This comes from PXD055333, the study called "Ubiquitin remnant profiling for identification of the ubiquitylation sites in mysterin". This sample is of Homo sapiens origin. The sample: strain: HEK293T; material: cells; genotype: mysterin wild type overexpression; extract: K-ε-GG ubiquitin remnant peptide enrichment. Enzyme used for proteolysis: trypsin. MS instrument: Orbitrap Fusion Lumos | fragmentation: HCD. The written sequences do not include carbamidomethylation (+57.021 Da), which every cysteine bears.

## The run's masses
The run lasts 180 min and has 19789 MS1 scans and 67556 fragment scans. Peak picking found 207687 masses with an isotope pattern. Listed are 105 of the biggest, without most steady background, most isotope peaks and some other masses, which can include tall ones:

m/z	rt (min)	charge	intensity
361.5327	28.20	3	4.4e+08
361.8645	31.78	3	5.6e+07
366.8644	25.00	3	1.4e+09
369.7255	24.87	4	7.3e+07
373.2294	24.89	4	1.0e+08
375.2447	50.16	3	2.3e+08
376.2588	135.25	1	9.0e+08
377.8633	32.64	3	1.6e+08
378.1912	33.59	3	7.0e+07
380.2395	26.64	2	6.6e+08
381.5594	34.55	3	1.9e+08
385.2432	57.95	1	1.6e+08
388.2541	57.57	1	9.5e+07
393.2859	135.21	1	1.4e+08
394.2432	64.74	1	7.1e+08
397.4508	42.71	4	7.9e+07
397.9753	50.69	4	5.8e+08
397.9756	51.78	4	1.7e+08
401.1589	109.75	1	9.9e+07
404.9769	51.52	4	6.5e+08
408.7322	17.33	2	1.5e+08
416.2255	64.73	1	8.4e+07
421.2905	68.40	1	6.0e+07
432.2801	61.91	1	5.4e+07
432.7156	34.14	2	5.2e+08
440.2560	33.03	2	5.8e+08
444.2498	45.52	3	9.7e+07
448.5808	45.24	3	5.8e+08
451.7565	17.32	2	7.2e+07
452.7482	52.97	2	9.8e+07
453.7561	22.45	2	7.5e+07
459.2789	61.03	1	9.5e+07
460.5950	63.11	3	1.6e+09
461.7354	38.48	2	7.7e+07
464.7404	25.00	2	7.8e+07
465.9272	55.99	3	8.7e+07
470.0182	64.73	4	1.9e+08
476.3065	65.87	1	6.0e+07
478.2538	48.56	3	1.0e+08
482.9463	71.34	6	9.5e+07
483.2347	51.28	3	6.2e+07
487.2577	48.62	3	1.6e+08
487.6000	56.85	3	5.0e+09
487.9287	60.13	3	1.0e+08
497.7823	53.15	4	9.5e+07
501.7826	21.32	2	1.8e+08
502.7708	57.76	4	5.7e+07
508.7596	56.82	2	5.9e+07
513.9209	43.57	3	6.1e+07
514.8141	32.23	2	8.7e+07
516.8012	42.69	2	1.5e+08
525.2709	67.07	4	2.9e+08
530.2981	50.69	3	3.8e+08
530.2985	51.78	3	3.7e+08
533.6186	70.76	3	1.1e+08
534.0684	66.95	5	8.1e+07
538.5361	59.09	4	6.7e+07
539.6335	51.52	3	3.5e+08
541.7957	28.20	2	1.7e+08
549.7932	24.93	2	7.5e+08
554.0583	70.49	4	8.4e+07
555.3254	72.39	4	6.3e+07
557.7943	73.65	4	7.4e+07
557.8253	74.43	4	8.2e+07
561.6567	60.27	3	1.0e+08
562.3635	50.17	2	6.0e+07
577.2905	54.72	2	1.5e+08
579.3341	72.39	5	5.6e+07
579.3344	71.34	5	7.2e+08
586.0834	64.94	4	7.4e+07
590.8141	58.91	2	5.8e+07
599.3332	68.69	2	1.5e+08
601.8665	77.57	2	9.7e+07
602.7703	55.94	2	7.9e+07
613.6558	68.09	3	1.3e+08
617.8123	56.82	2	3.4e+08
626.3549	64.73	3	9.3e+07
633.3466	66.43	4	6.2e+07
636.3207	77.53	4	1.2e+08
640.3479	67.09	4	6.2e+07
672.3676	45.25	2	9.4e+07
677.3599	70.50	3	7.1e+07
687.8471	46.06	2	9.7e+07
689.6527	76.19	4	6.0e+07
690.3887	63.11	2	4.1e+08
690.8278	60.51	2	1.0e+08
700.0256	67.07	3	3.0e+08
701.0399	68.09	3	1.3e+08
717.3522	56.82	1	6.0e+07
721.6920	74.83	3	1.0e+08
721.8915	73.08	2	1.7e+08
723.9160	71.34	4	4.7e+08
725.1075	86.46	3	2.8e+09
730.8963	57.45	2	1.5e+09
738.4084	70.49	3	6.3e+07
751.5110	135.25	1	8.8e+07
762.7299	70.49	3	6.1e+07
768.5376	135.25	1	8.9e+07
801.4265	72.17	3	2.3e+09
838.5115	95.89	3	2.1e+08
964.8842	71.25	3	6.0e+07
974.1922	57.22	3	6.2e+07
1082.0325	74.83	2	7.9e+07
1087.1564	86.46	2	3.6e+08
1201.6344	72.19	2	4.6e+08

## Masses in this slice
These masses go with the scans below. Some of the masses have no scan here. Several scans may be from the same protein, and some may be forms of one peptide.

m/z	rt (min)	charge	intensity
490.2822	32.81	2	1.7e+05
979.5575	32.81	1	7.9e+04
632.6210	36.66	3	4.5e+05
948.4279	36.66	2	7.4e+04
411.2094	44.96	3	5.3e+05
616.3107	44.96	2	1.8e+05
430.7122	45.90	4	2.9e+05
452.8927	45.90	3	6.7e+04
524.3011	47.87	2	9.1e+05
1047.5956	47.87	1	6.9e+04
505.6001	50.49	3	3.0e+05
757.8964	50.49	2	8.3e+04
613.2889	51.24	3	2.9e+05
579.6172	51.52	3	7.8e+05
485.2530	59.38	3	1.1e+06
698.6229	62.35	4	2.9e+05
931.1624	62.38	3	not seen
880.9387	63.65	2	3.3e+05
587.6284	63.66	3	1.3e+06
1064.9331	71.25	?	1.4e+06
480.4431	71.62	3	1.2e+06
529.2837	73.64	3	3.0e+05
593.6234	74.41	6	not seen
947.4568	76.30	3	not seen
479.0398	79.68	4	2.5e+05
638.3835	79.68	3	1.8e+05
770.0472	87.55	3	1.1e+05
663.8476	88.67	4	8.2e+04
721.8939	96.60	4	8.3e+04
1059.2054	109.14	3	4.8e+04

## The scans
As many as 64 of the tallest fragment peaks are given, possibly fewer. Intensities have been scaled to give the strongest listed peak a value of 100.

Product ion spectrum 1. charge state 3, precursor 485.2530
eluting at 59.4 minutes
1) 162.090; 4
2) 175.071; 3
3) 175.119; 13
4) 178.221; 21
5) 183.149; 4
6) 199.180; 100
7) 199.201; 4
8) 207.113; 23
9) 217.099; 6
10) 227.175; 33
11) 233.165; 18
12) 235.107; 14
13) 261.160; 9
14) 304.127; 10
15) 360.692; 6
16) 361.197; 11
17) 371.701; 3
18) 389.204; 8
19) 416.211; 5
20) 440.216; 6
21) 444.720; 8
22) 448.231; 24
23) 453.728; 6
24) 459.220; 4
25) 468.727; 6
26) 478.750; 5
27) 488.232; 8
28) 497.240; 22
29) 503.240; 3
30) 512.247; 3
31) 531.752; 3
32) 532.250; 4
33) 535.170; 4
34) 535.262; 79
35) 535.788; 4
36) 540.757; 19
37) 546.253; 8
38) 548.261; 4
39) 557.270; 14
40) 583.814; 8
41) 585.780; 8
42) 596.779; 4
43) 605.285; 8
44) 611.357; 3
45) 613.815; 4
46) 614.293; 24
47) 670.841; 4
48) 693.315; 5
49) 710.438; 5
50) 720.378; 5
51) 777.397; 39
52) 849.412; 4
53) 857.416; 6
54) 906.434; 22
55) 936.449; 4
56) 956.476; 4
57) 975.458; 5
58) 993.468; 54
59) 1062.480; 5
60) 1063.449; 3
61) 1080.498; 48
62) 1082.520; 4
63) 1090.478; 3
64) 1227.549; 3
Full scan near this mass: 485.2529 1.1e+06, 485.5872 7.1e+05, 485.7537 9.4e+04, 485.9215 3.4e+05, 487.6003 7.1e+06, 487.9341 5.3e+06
Proposed sequence: LLFSSEK[+114.0429]SSWR, 99%
Fragment assignments:
175.07	SS internal
175.12	y_1
199.18	a_2
207.11	FS-CO internal
217.10	FS-H2O internal
227.18	b_2
233.17	LF-CO internal
235.11	FS internal
261.16	LF internal
361.20	y_2
389.20	y_5++
444.72	y_6-H2O++
448.23	y_3
453.73	y_6++
459.22	SEK[+114.0429] internal
488.23	y_7-H2O++
497.24	y_7++
531.75	y_8-H2O++
532.25	y_8-NH3++
535.26	y_4
540.76	y_8++
546.25	SSEK[+114.0429] internal
605.29	y_9-H2O++
614.29	y_9++
670.84	y_10++
777.40	y_5
906.43	y_6
975.46	y_7-H2O
993.47	y_7
1080.50	y_8

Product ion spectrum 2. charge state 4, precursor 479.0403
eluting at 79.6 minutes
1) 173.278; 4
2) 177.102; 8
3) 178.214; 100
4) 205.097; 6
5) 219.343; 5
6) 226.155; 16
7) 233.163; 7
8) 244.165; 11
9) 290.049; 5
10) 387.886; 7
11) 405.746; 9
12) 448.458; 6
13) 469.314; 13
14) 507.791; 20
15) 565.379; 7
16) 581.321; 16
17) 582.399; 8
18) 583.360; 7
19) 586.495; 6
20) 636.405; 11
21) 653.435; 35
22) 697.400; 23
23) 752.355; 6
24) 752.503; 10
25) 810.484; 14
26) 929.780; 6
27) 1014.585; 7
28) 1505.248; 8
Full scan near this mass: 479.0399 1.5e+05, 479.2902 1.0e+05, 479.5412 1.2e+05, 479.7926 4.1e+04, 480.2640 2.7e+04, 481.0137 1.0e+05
Proposed sequence: KIILNAVFGFINNPKPK, 99%
Fragment assignments:
177.10	FG-CO internal
205.10	FG internal
226.16	y_2-H2O
244.17	y_2
387.89	y_10+++
405.75	y_7++
469.31	y_4
507.79	y_9++
581.32	y_10++
582.40	b_5
583.36	y_5
636.41	b_6-NH3
653.44	b_6
697.40	y_6
752.50	b_7
810.48	y_7

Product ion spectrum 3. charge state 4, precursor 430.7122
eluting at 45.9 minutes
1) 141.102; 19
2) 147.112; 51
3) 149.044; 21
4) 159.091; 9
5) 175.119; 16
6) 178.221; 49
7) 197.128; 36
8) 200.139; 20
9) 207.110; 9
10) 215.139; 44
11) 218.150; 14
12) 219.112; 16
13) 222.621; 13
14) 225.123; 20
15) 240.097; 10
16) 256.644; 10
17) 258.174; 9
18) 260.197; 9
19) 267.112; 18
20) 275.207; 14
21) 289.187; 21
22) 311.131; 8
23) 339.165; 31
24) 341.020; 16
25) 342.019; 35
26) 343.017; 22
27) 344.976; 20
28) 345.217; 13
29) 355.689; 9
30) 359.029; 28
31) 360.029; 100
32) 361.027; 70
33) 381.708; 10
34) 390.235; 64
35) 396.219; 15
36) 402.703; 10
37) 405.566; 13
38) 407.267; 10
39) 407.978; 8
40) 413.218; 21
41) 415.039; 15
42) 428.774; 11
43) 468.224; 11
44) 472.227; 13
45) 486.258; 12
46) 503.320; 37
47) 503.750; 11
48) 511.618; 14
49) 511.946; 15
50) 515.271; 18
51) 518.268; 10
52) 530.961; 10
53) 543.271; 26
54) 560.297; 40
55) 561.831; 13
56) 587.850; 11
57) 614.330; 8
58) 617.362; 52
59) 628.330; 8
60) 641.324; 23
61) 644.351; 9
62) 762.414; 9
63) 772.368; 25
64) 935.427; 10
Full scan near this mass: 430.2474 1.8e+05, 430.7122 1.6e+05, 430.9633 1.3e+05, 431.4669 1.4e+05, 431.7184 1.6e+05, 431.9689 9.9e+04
Proposed sequence: REWAK[+114.0429]YMEVHEK, 99%
Fragment assignments:
147.11	y_1
159.09	immonium W
207.11	y_3++
256.64	y_4++
413.22	y_3
468.22	y_7++
472.23	b_3
515.27	a_4
543.27	b_4
641.32	y_5
772.37	y_6
935.43	y_7

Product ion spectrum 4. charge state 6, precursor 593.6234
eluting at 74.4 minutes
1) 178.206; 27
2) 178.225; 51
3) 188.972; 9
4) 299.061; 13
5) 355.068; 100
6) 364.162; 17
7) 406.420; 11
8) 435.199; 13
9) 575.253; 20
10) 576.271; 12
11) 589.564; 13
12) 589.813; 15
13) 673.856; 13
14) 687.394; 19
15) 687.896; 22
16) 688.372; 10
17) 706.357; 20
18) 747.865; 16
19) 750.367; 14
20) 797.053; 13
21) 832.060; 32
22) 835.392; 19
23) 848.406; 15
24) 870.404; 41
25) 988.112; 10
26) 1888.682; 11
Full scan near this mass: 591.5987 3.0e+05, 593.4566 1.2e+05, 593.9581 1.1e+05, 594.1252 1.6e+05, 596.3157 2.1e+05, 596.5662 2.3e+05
Proposed sequence: no reliable match

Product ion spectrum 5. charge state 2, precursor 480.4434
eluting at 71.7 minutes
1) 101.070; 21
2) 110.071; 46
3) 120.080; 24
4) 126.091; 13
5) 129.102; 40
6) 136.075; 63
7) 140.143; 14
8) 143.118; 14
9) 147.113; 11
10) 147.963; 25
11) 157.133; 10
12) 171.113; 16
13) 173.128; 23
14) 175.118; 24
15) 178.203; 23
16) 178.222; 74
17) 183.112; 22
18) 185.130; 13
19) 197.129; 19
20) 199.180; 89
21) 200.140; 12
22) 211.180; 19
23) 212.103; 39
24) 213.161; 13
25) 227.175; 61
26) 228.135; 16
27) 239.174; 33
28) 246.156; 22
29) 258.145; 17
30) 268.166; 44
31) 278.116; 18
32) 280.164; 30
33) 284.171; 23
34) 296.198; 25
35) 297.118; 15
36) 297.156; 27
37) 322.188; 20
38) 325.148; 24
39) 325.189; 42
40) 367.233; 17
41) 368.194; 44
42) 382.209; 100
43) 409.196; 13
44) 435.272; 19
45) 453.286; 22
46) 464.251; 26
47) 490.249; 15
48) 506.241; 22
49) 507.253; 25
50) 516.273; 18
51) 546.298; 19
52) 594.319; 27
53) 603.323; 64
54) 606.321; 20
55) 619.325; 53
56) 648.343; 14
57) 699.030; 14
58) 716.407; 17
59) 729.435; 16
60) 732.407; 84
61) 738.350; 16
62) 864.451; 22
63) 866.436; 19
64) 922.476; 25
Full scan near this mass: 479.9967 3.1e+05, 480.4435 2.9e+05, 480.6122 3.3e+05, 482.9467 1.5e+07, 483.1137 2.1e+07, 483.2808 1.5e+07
Proposed sequence: none found

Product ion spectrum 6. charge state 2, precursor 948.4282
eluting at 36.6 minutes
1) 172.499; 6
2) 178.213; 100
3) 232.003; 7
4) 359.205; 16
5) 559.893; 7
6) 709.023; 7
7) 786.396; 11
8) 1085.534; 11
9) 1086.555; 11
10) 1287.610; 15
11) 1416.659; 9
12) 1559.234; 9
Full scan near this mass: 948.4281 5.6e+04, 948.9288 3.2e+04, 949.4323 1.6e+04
Proposed sequence: SQTYESDGK[+114.0429]NQANPSR, 90%
Fragment assignments:
359.21	y_3
786.40	y_7
1085.53	y_9
1287.61	y_11
1416.66	y_12

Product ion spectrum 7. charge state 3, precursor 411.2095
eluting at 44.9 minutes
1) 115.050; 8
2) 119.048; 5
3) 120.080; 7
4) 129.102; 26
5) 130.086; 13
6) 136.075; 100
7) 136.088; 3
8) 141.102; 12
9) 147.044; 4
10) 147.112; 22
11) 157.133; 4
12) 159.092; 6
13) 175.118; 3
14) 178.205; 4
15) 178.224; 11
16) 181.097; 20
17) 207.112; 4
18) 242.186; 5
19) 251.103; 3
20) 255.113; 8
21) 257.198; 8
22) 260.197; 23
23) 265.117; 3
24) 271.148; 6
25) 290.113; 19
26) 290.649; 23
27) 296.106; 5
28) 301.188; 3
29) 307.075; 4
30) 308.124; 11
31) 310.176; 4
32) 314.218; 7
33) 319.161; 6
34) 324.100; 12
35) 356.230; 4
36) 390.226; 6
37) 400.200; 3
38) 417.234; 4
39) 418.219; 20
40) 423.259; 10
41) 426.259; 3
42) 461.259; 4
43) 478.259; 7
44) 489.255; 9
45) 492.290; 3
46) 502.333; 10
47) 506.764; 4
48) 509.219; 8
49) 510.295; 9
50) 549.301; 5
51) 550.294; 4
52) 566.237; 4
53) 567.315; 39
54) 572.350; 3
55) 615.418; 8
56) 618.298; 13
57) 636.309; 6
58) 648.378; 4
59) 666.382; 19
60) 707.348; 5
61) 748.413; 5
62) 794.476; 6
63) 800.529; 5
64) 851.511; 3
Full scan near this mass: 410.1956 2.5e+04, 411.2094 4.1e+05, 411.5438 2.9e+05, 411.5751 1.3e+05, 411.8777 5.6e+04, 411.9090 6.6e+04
Proposed sequence: YCK[+114.0429]VGSYLK, 99%
Fragment assignments:
129.10	y_1-H2O
130.09	y_1-NH3
136.08	immonium Y
147.11	y_1
242.19	y_2-H2O
251.10	SY internal
260.20	y_2
290.11	GSY-H2O internal
296.11	a_2
308.12	GSY internal
324.10	b_2
423.26	y_3
510.30	y_4
549.30	y_5-H2O
550.29	y_5-NH3
566.24	b_3
567.32	y_5
648.38	y_6-H2O
666.38	y_6

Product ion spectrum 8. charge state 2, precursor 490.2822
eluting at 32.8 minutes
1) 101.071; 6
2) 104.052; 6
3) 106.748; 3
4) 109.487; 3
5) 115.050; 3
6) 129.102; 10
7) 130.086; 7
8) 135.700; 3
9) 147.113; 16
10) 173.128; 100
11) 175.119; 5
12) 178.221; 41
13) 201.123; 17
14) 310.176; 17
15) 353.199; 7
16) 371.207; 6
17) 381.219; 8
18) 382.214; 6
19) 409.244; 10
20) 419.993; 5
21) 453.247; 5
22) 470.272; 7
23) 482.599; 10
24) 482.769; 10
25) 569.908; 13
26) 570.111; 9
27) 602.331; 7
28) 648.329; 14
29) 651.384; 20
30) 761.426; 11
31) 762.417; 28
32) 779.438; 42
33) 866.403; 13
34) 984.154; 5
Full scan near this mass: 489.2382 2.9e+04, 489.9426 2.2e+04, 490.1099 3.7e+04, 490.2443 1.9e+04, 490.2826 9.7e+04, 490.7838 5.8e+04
Proposed sequence: SIQK[+114.0429]VYK, 95%
Fragment assignments:
101.07	immonium Q
129.10	y_1-H2O
130.09	y_1-NH3
147.11	y_1
173.13	a_2
201.12	b_2
310.18	y_2
409.24	y_3
470.27	QK[+114.0429]V internal
651.38	y_4
762.42	y_5-NH3
779.44	y_5

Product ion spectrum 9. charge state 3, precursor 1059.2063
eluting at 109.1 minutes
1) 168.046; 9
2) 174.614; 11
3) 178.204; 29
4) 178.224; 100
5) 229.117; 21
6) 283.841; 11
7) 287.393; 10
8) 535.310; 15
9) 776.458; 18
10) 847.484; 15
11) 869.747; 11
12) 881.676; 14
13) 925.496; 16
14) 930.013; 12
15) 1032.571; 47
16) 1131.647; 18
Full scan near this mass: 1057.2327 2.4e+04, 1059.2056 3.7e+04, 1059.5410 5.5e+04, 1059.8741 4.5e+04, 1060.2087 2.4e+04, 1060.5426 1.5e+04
Proposed sequence: DLLEEDELLEQK[+114.0429]FQEAVGQAGAISITSK, 60%
Fragment assignments:
229.12	b_2
535.31	y_5
776.46	y_8
847.48	y_9
1032.57	y_11
1131.65	y_12

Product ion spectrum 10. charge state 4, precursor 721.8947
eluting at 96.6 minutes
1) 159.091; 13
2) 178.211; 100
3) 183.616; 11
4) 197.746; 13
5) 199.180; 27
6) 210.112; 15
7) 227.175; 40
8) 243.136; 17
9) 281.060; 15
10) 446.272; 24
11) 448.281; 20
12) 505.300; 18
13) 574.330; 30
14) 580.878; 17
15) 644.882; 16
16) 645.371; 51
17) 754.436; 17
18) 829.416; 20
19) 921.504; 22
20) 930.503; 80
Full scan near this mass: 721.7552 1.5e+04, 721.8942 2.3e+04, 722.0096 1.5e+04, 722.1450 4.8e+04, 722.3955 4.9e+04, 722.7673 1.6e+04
Proposed sequence: ILLGEGPTNQK[+114.0429]GYTLAALGDLAQTLGR, 60%
Fragment assignments:
199.18	a_2
227.18	b_2
446.27	y_4
574.33	y_5
645.37	y_6
921.50	b_17++
930.50	y_9

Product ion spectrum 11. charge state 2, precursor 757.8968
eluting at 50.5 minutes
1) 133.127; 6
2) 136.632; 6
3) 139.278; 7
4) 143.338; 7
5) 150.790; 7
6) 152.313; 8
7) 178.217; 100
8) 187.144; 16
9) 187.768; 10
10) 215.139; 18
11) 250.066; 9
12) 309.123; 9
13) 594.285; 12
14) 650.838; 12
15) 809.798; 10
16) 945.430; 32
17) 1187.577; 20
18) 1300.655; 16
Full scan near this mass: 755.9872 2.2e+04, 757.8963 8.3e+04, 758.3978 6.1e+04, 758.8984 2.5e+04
Proposed sequence: TIIK[+114.0429]SGDQTFYK, 90%
Fragment assignments:
187.14	a_2
215.14	b_2
594.29	y_9++
650.84	y_10++
945.43	y_8
1187.58	y_9
1300.66	y_10

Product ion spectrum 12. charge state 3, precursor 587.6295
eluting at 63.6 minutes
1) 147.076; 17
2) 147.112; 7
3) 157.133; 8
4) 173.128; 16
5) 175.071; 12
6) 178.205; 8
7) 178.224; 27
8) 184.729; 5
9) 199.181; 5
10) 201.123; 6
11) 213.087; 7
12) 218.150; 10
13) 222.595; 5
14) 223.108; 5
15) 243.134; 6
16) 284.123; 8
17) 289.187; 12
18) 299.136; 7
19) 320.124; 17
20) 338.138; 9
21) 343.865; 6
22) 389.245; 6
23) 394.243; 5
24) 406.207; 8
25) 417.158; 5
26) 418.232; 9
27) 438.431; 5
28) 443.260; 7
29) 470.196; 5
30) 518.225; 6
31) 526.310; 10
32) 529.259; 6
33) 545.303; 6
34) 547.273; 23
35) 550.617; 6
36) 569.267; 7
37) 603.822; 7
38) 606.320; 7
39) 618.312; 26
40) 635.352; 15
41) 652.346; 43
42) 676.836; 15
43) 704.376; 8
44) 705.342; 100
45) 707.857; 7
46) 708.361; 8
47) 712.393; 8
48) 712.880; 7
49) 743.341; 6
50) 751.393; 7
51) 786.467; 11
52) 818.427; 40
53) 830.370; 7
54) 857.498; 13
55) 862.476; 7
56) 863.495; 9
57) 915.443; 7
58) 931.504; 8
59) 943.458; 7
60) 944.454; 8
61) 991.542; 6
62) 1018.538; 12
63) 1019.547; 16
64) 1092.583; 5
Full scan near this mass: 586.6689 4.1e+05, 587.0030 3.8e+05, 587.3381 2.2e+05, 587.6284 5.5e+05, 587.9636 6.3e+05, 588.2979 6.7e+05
Proposed sequence: SSYYK[+114.0429]SLLSAEEAAK, 99%
Fragment assignments:
147.08	a_2
147.11	y_1
175.07	b_2
201.12	y_2-NH3
218.15	y_2
289.19	y_3
320.12	b_3-H2O
338.14	b_3
406.21	YK[+114.0429] internal
418.23	y_4
443.26	K[+114.0429]SL internal
529.26	y_5-H2O
547.27	y_5
618.31	y_6
705.34	y_7
743.34	b_5
818.43	y_8
830.37	b_6
931.50	y_9
943.46	b_7
1018.54	y_10

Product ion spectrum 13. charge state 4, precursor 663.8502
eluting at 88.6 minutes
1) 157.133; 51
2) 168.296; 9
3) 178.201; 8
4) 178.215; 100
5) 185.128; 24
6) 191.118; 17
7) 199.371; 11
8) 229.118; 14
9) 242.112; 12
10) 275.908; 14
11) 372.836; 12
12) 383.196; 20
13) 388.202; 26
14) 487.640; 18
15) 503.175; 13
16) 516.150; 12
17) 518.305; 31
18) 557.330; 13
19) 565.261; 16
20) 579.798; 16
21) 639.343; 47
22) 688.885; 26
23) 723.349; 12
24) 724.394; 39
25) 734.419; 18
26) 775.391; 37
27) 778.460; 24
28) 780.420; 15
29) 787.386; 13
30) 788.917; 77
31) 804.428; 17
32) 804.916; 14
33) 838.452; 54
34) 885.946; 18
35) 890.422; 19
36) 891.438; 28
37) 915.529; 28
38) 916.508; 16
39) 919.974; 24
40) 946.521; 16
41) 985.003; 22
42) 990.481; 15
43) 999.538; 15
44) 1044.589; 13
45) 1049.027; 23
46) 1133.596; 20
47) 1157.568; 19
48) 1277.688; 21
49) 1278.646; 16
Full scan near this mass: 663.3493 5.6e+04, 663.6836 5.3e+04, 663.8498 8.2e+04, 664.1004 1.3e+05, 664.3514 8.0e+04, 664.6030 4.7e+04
Proposed sequence: AITTGLQEYVEAVSFQHFIK[+114.0429]TR, 99%
Fragment assignments:
157.13	a_2
185.13	b_2
229.12	VE internal
518.31	y_3
557.33	b_6
639.34	y_9++
688.89	y_10++
724.39	y_11++
778.46	y_5
788.92	y_12++
838.45	y_13++
915.53	y_6
919.97	y_14++
1133.60	y_18++
1277.69	y_9

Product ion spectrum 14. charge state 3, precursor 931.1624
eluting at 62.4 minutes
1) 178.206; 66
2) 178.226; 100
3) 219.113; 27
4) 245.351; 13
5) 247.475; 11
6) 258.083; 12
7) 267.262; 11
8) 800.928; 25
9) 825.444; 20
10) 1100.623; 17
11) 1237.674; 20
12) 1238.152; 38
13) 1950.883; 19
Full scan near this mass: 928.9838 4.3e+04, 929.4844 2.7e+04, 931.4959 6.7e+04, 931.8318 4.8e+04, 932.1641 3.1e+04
Proposed sequence: FAVPTYAAK[+114.0429]QPQQFPSRPPPPQPK, 60%
Fragment assignments:
219.11	b_2
800.93	y_14++
1100.62	y_10
1237.67	y_21++

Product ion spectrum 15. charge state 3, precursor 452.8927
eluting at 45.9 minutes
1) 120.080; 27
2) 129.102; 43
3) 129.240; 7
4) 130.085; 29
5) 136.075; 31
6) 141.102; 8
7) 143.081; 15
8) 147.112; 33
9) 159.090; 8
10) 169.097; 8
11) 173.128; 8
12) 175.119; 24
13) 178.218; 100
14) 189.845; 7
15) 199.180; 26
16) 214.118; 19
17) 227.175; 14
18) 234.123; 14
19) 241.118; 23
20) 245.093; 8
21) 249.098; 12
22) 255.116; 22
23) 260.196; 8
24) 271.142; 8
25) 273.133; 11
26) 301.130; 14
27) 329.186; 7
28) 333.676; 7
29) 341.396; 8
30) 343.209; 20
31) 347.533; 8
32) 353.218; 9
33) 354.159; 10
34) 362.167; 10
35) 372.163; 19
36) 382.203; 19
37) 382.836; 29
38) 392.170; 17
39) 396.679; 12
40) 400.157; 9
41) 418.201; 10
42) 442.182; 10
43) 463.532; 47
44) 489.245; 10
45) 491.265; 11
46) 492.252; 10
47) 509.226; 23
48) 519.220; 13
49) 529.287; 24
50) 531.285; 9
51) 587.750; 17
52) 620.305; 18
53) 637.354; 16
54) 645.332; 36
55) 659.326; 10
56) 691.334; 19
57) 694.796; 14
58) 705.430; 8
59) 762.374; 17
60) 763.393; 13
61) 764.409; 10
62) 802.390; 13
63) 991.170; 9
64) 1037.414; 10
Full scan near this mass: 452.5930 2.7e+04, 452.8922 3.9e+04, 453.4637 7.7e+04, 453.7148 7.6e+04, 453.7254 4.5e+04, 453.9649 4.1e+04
Proposed sequence: MK[+114.0429]GYPHWPAR, 99%
Fragment assignments:
136.08	immonium Y
159.09	immonium W
175.12	y_1
333.68	y_5++
343.21	y_3
382.20	y_6++
492.25	y_8++
529.29	y_4
691.33	b_5
763.39	y_6

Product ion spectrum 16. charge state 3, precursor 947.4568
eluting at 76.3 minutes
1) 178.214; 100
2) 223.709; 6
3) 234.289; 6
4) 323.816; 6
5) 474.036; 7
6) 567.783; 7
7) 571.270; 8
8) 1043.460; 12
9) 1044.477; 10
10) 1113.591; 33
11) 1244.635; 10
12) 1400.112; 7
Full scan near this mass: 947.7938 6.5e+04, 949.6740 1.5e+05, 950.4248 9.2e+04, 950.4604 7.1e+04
Proposed sequence: VWAHYEEQPVEEVMPVLEEK[+114.0429]ER, 60%
Fragment assignments:
1043.46	b_8
1113.59	y_8
1244.64	y_9

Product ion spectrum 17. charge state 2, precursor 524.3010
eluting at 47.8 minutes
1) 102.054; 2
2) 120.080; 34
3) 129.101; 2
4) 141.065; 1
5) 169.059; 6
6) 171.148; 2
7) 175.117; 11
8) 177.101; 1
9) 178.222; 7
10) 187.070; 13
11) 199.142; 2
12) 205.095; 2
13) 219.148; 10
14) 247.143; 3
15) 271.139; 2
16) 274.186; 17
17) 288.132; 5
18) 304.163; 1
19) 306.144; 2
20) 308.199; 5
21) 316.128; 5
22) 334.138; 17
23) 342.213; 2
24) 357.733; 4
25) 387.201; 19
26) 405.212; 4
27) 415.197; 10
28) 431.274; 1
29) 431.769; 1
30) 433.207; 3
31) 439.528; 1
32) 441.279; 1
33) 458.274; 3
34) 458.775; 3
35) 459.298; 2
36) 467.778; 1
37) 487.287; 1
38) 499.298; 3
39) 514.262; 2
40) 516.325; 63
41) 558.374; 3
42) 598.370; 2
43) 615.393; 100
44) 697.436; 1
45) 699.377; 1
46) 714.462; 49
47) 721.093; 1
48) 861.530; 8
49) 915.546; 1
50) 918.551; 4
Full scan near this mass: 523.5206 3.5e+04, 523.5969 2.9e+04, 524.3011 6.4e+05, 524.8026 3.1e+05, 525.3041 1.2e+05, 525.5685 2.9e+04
Proposed sequence: EGFVVK[+114.0429]VR, 99%
Fragment assignments:
102.05	a_1
120.08	immonium F
169.06	b_2-H2O
171.15	VV-CO internal
175.12	y_1
177.10	GF-CO internal
187.07	b_2
199.14	VV internal
205.10	GF internal
219.15	FV-CO internal
247.14	FV internal
274.19	y_2
304.16	GFV internal
306.14	a_3
308.20	y_4++
316.13	b_3-H2O
334.14	b_3
342.21	VK[+114.0429] internal
357.73	y_5++
405.21	a_4
415.20	b_4-H2O
431.27	y_6++
433.21	b_4
441.28	VVK[+114.0429] internal
499.30	y_3-NH3
514.26	b_5-H2O
516.33	y_3
598.37	y_4-NH3
615.39	y_4
697.44	y_5-NH3
714.46	y_5
861.53	y_6
918.55	y_7

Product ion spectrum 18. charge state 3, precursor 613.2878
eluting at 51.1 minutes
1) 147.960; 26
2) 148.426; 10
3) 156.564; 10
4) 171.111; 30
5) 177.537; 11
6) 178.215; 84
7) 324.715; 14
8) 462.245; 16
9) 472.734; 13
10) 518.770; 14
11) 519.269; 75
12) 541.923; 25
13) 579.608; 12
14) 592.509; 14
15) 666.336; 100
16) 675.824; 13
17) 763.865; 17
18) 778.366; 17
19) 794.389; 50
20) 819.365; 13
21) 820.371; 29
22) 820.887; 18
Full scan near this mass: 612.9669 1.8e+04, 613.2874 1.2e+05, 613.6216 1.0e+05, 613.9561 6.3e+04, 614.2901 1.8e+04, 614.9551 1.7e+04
Proposed sequence: TPSSDAQDK[+114.0429]QFGTWR, 99%
Fragment assignments:
171.11	a_2
462.25	y_3
518.77	y_7++
519.27	y_4
579.61	y_14+++
666.34	y_5
675.82	y_10++
794.39	y_6
820.37	y_13++

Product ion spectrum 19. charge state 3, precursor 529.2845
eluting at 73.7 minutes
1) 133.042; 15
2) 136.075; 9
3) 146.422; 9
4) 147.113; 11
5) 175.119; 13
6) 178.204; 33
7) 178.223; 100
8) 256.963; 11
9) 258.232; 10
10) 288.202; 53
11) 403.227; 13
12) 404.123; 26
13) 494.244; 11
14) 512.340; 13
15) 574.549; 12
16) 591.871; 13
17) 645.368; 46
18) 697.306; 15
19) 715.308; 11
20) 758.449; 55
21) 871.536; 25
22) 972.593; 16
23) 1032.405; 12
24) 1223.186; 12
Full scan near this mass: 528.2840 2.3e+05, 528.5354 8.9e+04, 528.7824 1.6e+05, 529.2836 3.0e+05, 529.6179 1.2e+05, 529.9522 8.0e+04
Proposed sequence: CDQPLTLLK[+114.0429]DIR, 99%
Fragment assignments:
133.04	a_1
175.12	y_1
288.20	y_2
403.23	y_3
404.12	b_3
591.87	y_9++
645.37	y_4
697.31	b_6-H2O
715.31	b_6
758.45	y_5
871.54	y_6
972.59	y_7

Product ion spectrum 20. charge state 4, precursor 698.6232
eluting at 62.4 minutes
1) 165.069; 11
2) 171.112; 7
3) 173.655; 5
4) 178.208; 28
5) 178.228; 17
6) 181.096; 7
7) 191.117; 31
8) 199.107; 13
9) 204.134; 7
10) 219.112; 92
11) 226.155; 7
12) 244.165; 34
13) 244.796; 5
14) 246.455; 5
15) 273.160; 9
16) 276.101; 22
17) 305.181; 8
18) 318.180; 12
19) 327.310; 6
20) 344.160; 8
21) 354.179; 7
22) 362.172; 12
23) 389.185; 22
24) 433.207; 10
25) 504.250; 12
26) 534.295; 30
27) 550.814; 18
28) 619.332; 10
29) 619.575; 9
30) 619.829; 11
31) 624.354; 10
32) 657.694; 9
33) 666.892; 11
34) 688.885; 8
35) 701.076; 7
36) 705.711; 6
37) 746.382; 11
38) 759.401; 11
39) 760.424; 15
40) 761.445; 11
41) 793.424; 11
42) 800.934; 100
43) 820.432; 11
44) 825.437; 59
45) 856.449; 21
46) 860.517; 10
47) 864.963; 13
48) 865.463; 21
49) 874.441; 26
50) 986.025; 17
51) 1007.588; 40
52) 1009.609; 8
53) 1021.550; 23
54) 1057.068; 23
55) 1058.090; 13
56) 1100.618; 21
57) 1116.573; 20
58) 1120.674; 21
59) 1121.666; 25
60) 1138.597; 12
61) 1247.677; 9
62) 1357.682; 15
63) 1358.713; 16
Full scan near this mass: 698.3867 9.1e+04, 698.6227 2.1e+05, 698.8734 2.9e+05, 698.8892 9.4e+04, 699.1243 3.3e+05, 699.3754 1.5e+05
Proposed sequence: FAVPTYAAK[+114.0429]QPQQFPSRPPPPQPK, 99%
Fragment assignments:
171.11	AV internal
181.10	PT-H2O internal
191.12	a_2
199.11	PT internal
219.11	b_2
226.16	y_2-H2O
244.17	y_2
318.18	b_3
344.16	PTY-H2O internal
354.18	QPQ internal
362.17	PTY internal
433.21	PTYA internal
534.30	y_14+++
550.81	y_10++
619.33	y_21++++
624.35	y_11++
657.69	y_16+++
746.38	PTYAAK[+114.0429] internal
759.40	y_19+++
760.42	y_7
800.93	y_14++
825.44	y_21+++
856.45	y_15-NH3++
864.96	y_15++
865.46	y_15++ isotope
986.03	y_16++
1021.55	y_17++
1057.07	y_18++
1100.62	y_10
1138.60	y_19++
1247.68	y_11
1358.71	y_12-NH3

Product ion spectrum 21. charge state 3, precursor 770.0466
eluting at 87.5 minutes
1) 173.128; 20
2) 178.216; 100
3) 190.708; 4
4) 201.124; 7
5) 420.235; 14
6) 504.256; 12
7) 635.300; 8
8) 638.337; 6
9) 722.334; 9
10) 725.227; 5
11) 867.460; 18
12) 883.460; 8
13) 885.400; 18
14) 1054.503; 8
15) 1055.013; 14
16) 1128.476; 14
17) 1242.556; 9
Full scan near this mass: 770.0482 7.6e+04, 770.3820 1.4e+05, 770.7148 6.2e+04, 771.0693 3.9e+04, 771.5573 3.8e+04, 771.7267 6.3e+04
Proposed sequence: SLPELK[+114.0429]DAVLDQYSMWGNK, 90%
Fragment assignments:
173.13	a_2
201.12	b_2
504.26	y_4
635.30	y_5
722.33	y_6
885.40	y_7
1054.50	y_17++
1055.01	y_17++ isotope
1128.48	y_9

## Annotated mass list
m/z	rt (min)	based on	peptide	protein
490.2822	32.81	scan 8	SIQK[+114.0429]VYK	TSPAN3
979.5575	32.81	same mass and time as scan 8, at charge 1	SIQK[+114.0429]VYK	TSPAN3
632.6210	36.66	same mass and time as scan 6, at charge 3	SQTYESDGK[+114.0429]NQANPSR	ADAM9
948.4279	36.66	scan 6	SQTYESDGK[+114.0429]NQANPSR	ADAM9
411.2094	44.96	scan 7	YCK[+114.0429]VGSYLK	MINDY3
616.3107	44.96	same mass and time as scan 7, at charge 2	YCK[+114.0429]VGSYLK	MINDY3
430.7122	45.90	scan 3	REWAK[+114.0429]YMEVHEK	PTPN23
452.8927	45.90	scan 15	MK[+114.0429]GYPHWPAR	PSIP1 (or a close relative)
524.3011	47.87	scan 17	EGFVVK[+114.0429]VR	HNRNPH1 (or a close relative)
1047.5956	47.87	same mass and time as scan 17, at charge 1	EGFVVK[+114.0429]VR	HNRNPH1 (or a close relative)
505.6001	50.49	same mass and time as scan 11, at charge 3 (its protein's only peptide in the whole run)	TIIK[+114.0429]SGDQTFYK	PDCD2L (rests on one peptide)
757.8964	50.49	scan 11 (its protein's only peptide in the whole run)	TIIK[+114.0429]SGDQTFYK	PDCD2L (rests on one peptide)
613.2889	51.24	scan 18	TPSSDAQDK[+114.0429]QFGTWR	TSNAX
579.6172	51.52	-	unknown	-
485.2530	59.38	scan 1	LLFSSEK[+114.0429]SSWR	MINDY3
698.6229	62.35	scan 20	FAVPTYAAK[+114.0429]QPQQFPSRPPPPQPK	ADAM9
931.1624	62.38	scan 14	FAVPTYAAK[+114.0429]QPQQFPSRPPPPQPK (uncertain)	ADAM9, if the peptide is right
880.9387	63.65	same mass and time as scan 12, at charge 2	SSYYK[+114.0429]SLLSAEEAAK	SND1
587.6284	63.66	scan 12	SSYYK[+114.0429]SLLSAEEAAK	SND1
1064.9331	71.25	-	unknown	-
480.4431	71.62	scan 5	unknown	-
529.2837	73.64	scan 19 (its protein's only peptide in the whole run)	CDQPLTLLK[+114.0429]DIR	METTL9 (rests on one peptide)
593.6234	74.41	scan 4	unknown	-
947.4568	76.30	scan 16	VWAHYEEQPVEEVMPVLEEK[+114.0429]ER (uncertain)	SND1, if the peptide is right
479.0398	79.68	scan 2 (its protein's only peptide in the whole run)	KIILNAVFGFINNPKPK	TOR1A (rests on one peptide)
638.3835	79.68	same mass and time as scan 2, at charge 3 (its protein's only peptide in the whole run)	KIILNAVFGFINNPKPK	TOR1A (rests on one peptide)
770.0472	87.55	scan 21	SLPELK[+114.0429]DAVLDQYSMWGNK	MINDY3
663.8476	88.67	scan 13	AITTGLQEYVEAVSFQHFIK[+114.0429]TR	TSNAX
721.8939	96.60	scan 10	ILLGEGPTNQK[+114.0429]GYTLAALGDLAQTLGR (uncertain)	ZNHIT2, if the peptide is right
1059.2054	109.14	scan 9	DLLEEDELLEQK[+114.0429]FQEAVGQAGAISITSK (uncertain)	PTPN23, if the peptide is right

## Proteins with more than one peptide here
- Scans 1, 7 and 21: 3 peptides of Ubiquitin carboxyl-terminal hydrolase MINDY-3 (MINDY3, Q9H8M7). These scans cover residues 65-75, 160-178 and 265-273 of its 445 residues.
- Scans 6 and 20: 2 peptides of Disintegrin and metalloproteinase domain-containing protein 9 (ADAM9, Q13443). These scans cover residues 733-748 and 773-796 of its 819 residues. Scan 14 may belong here too.
- Scans 13 and 18: 2 peptides of Translin-associated protein X (TSNAX, Q99598). These scans cover residues 119-140 and 165-179 of its 290 residues.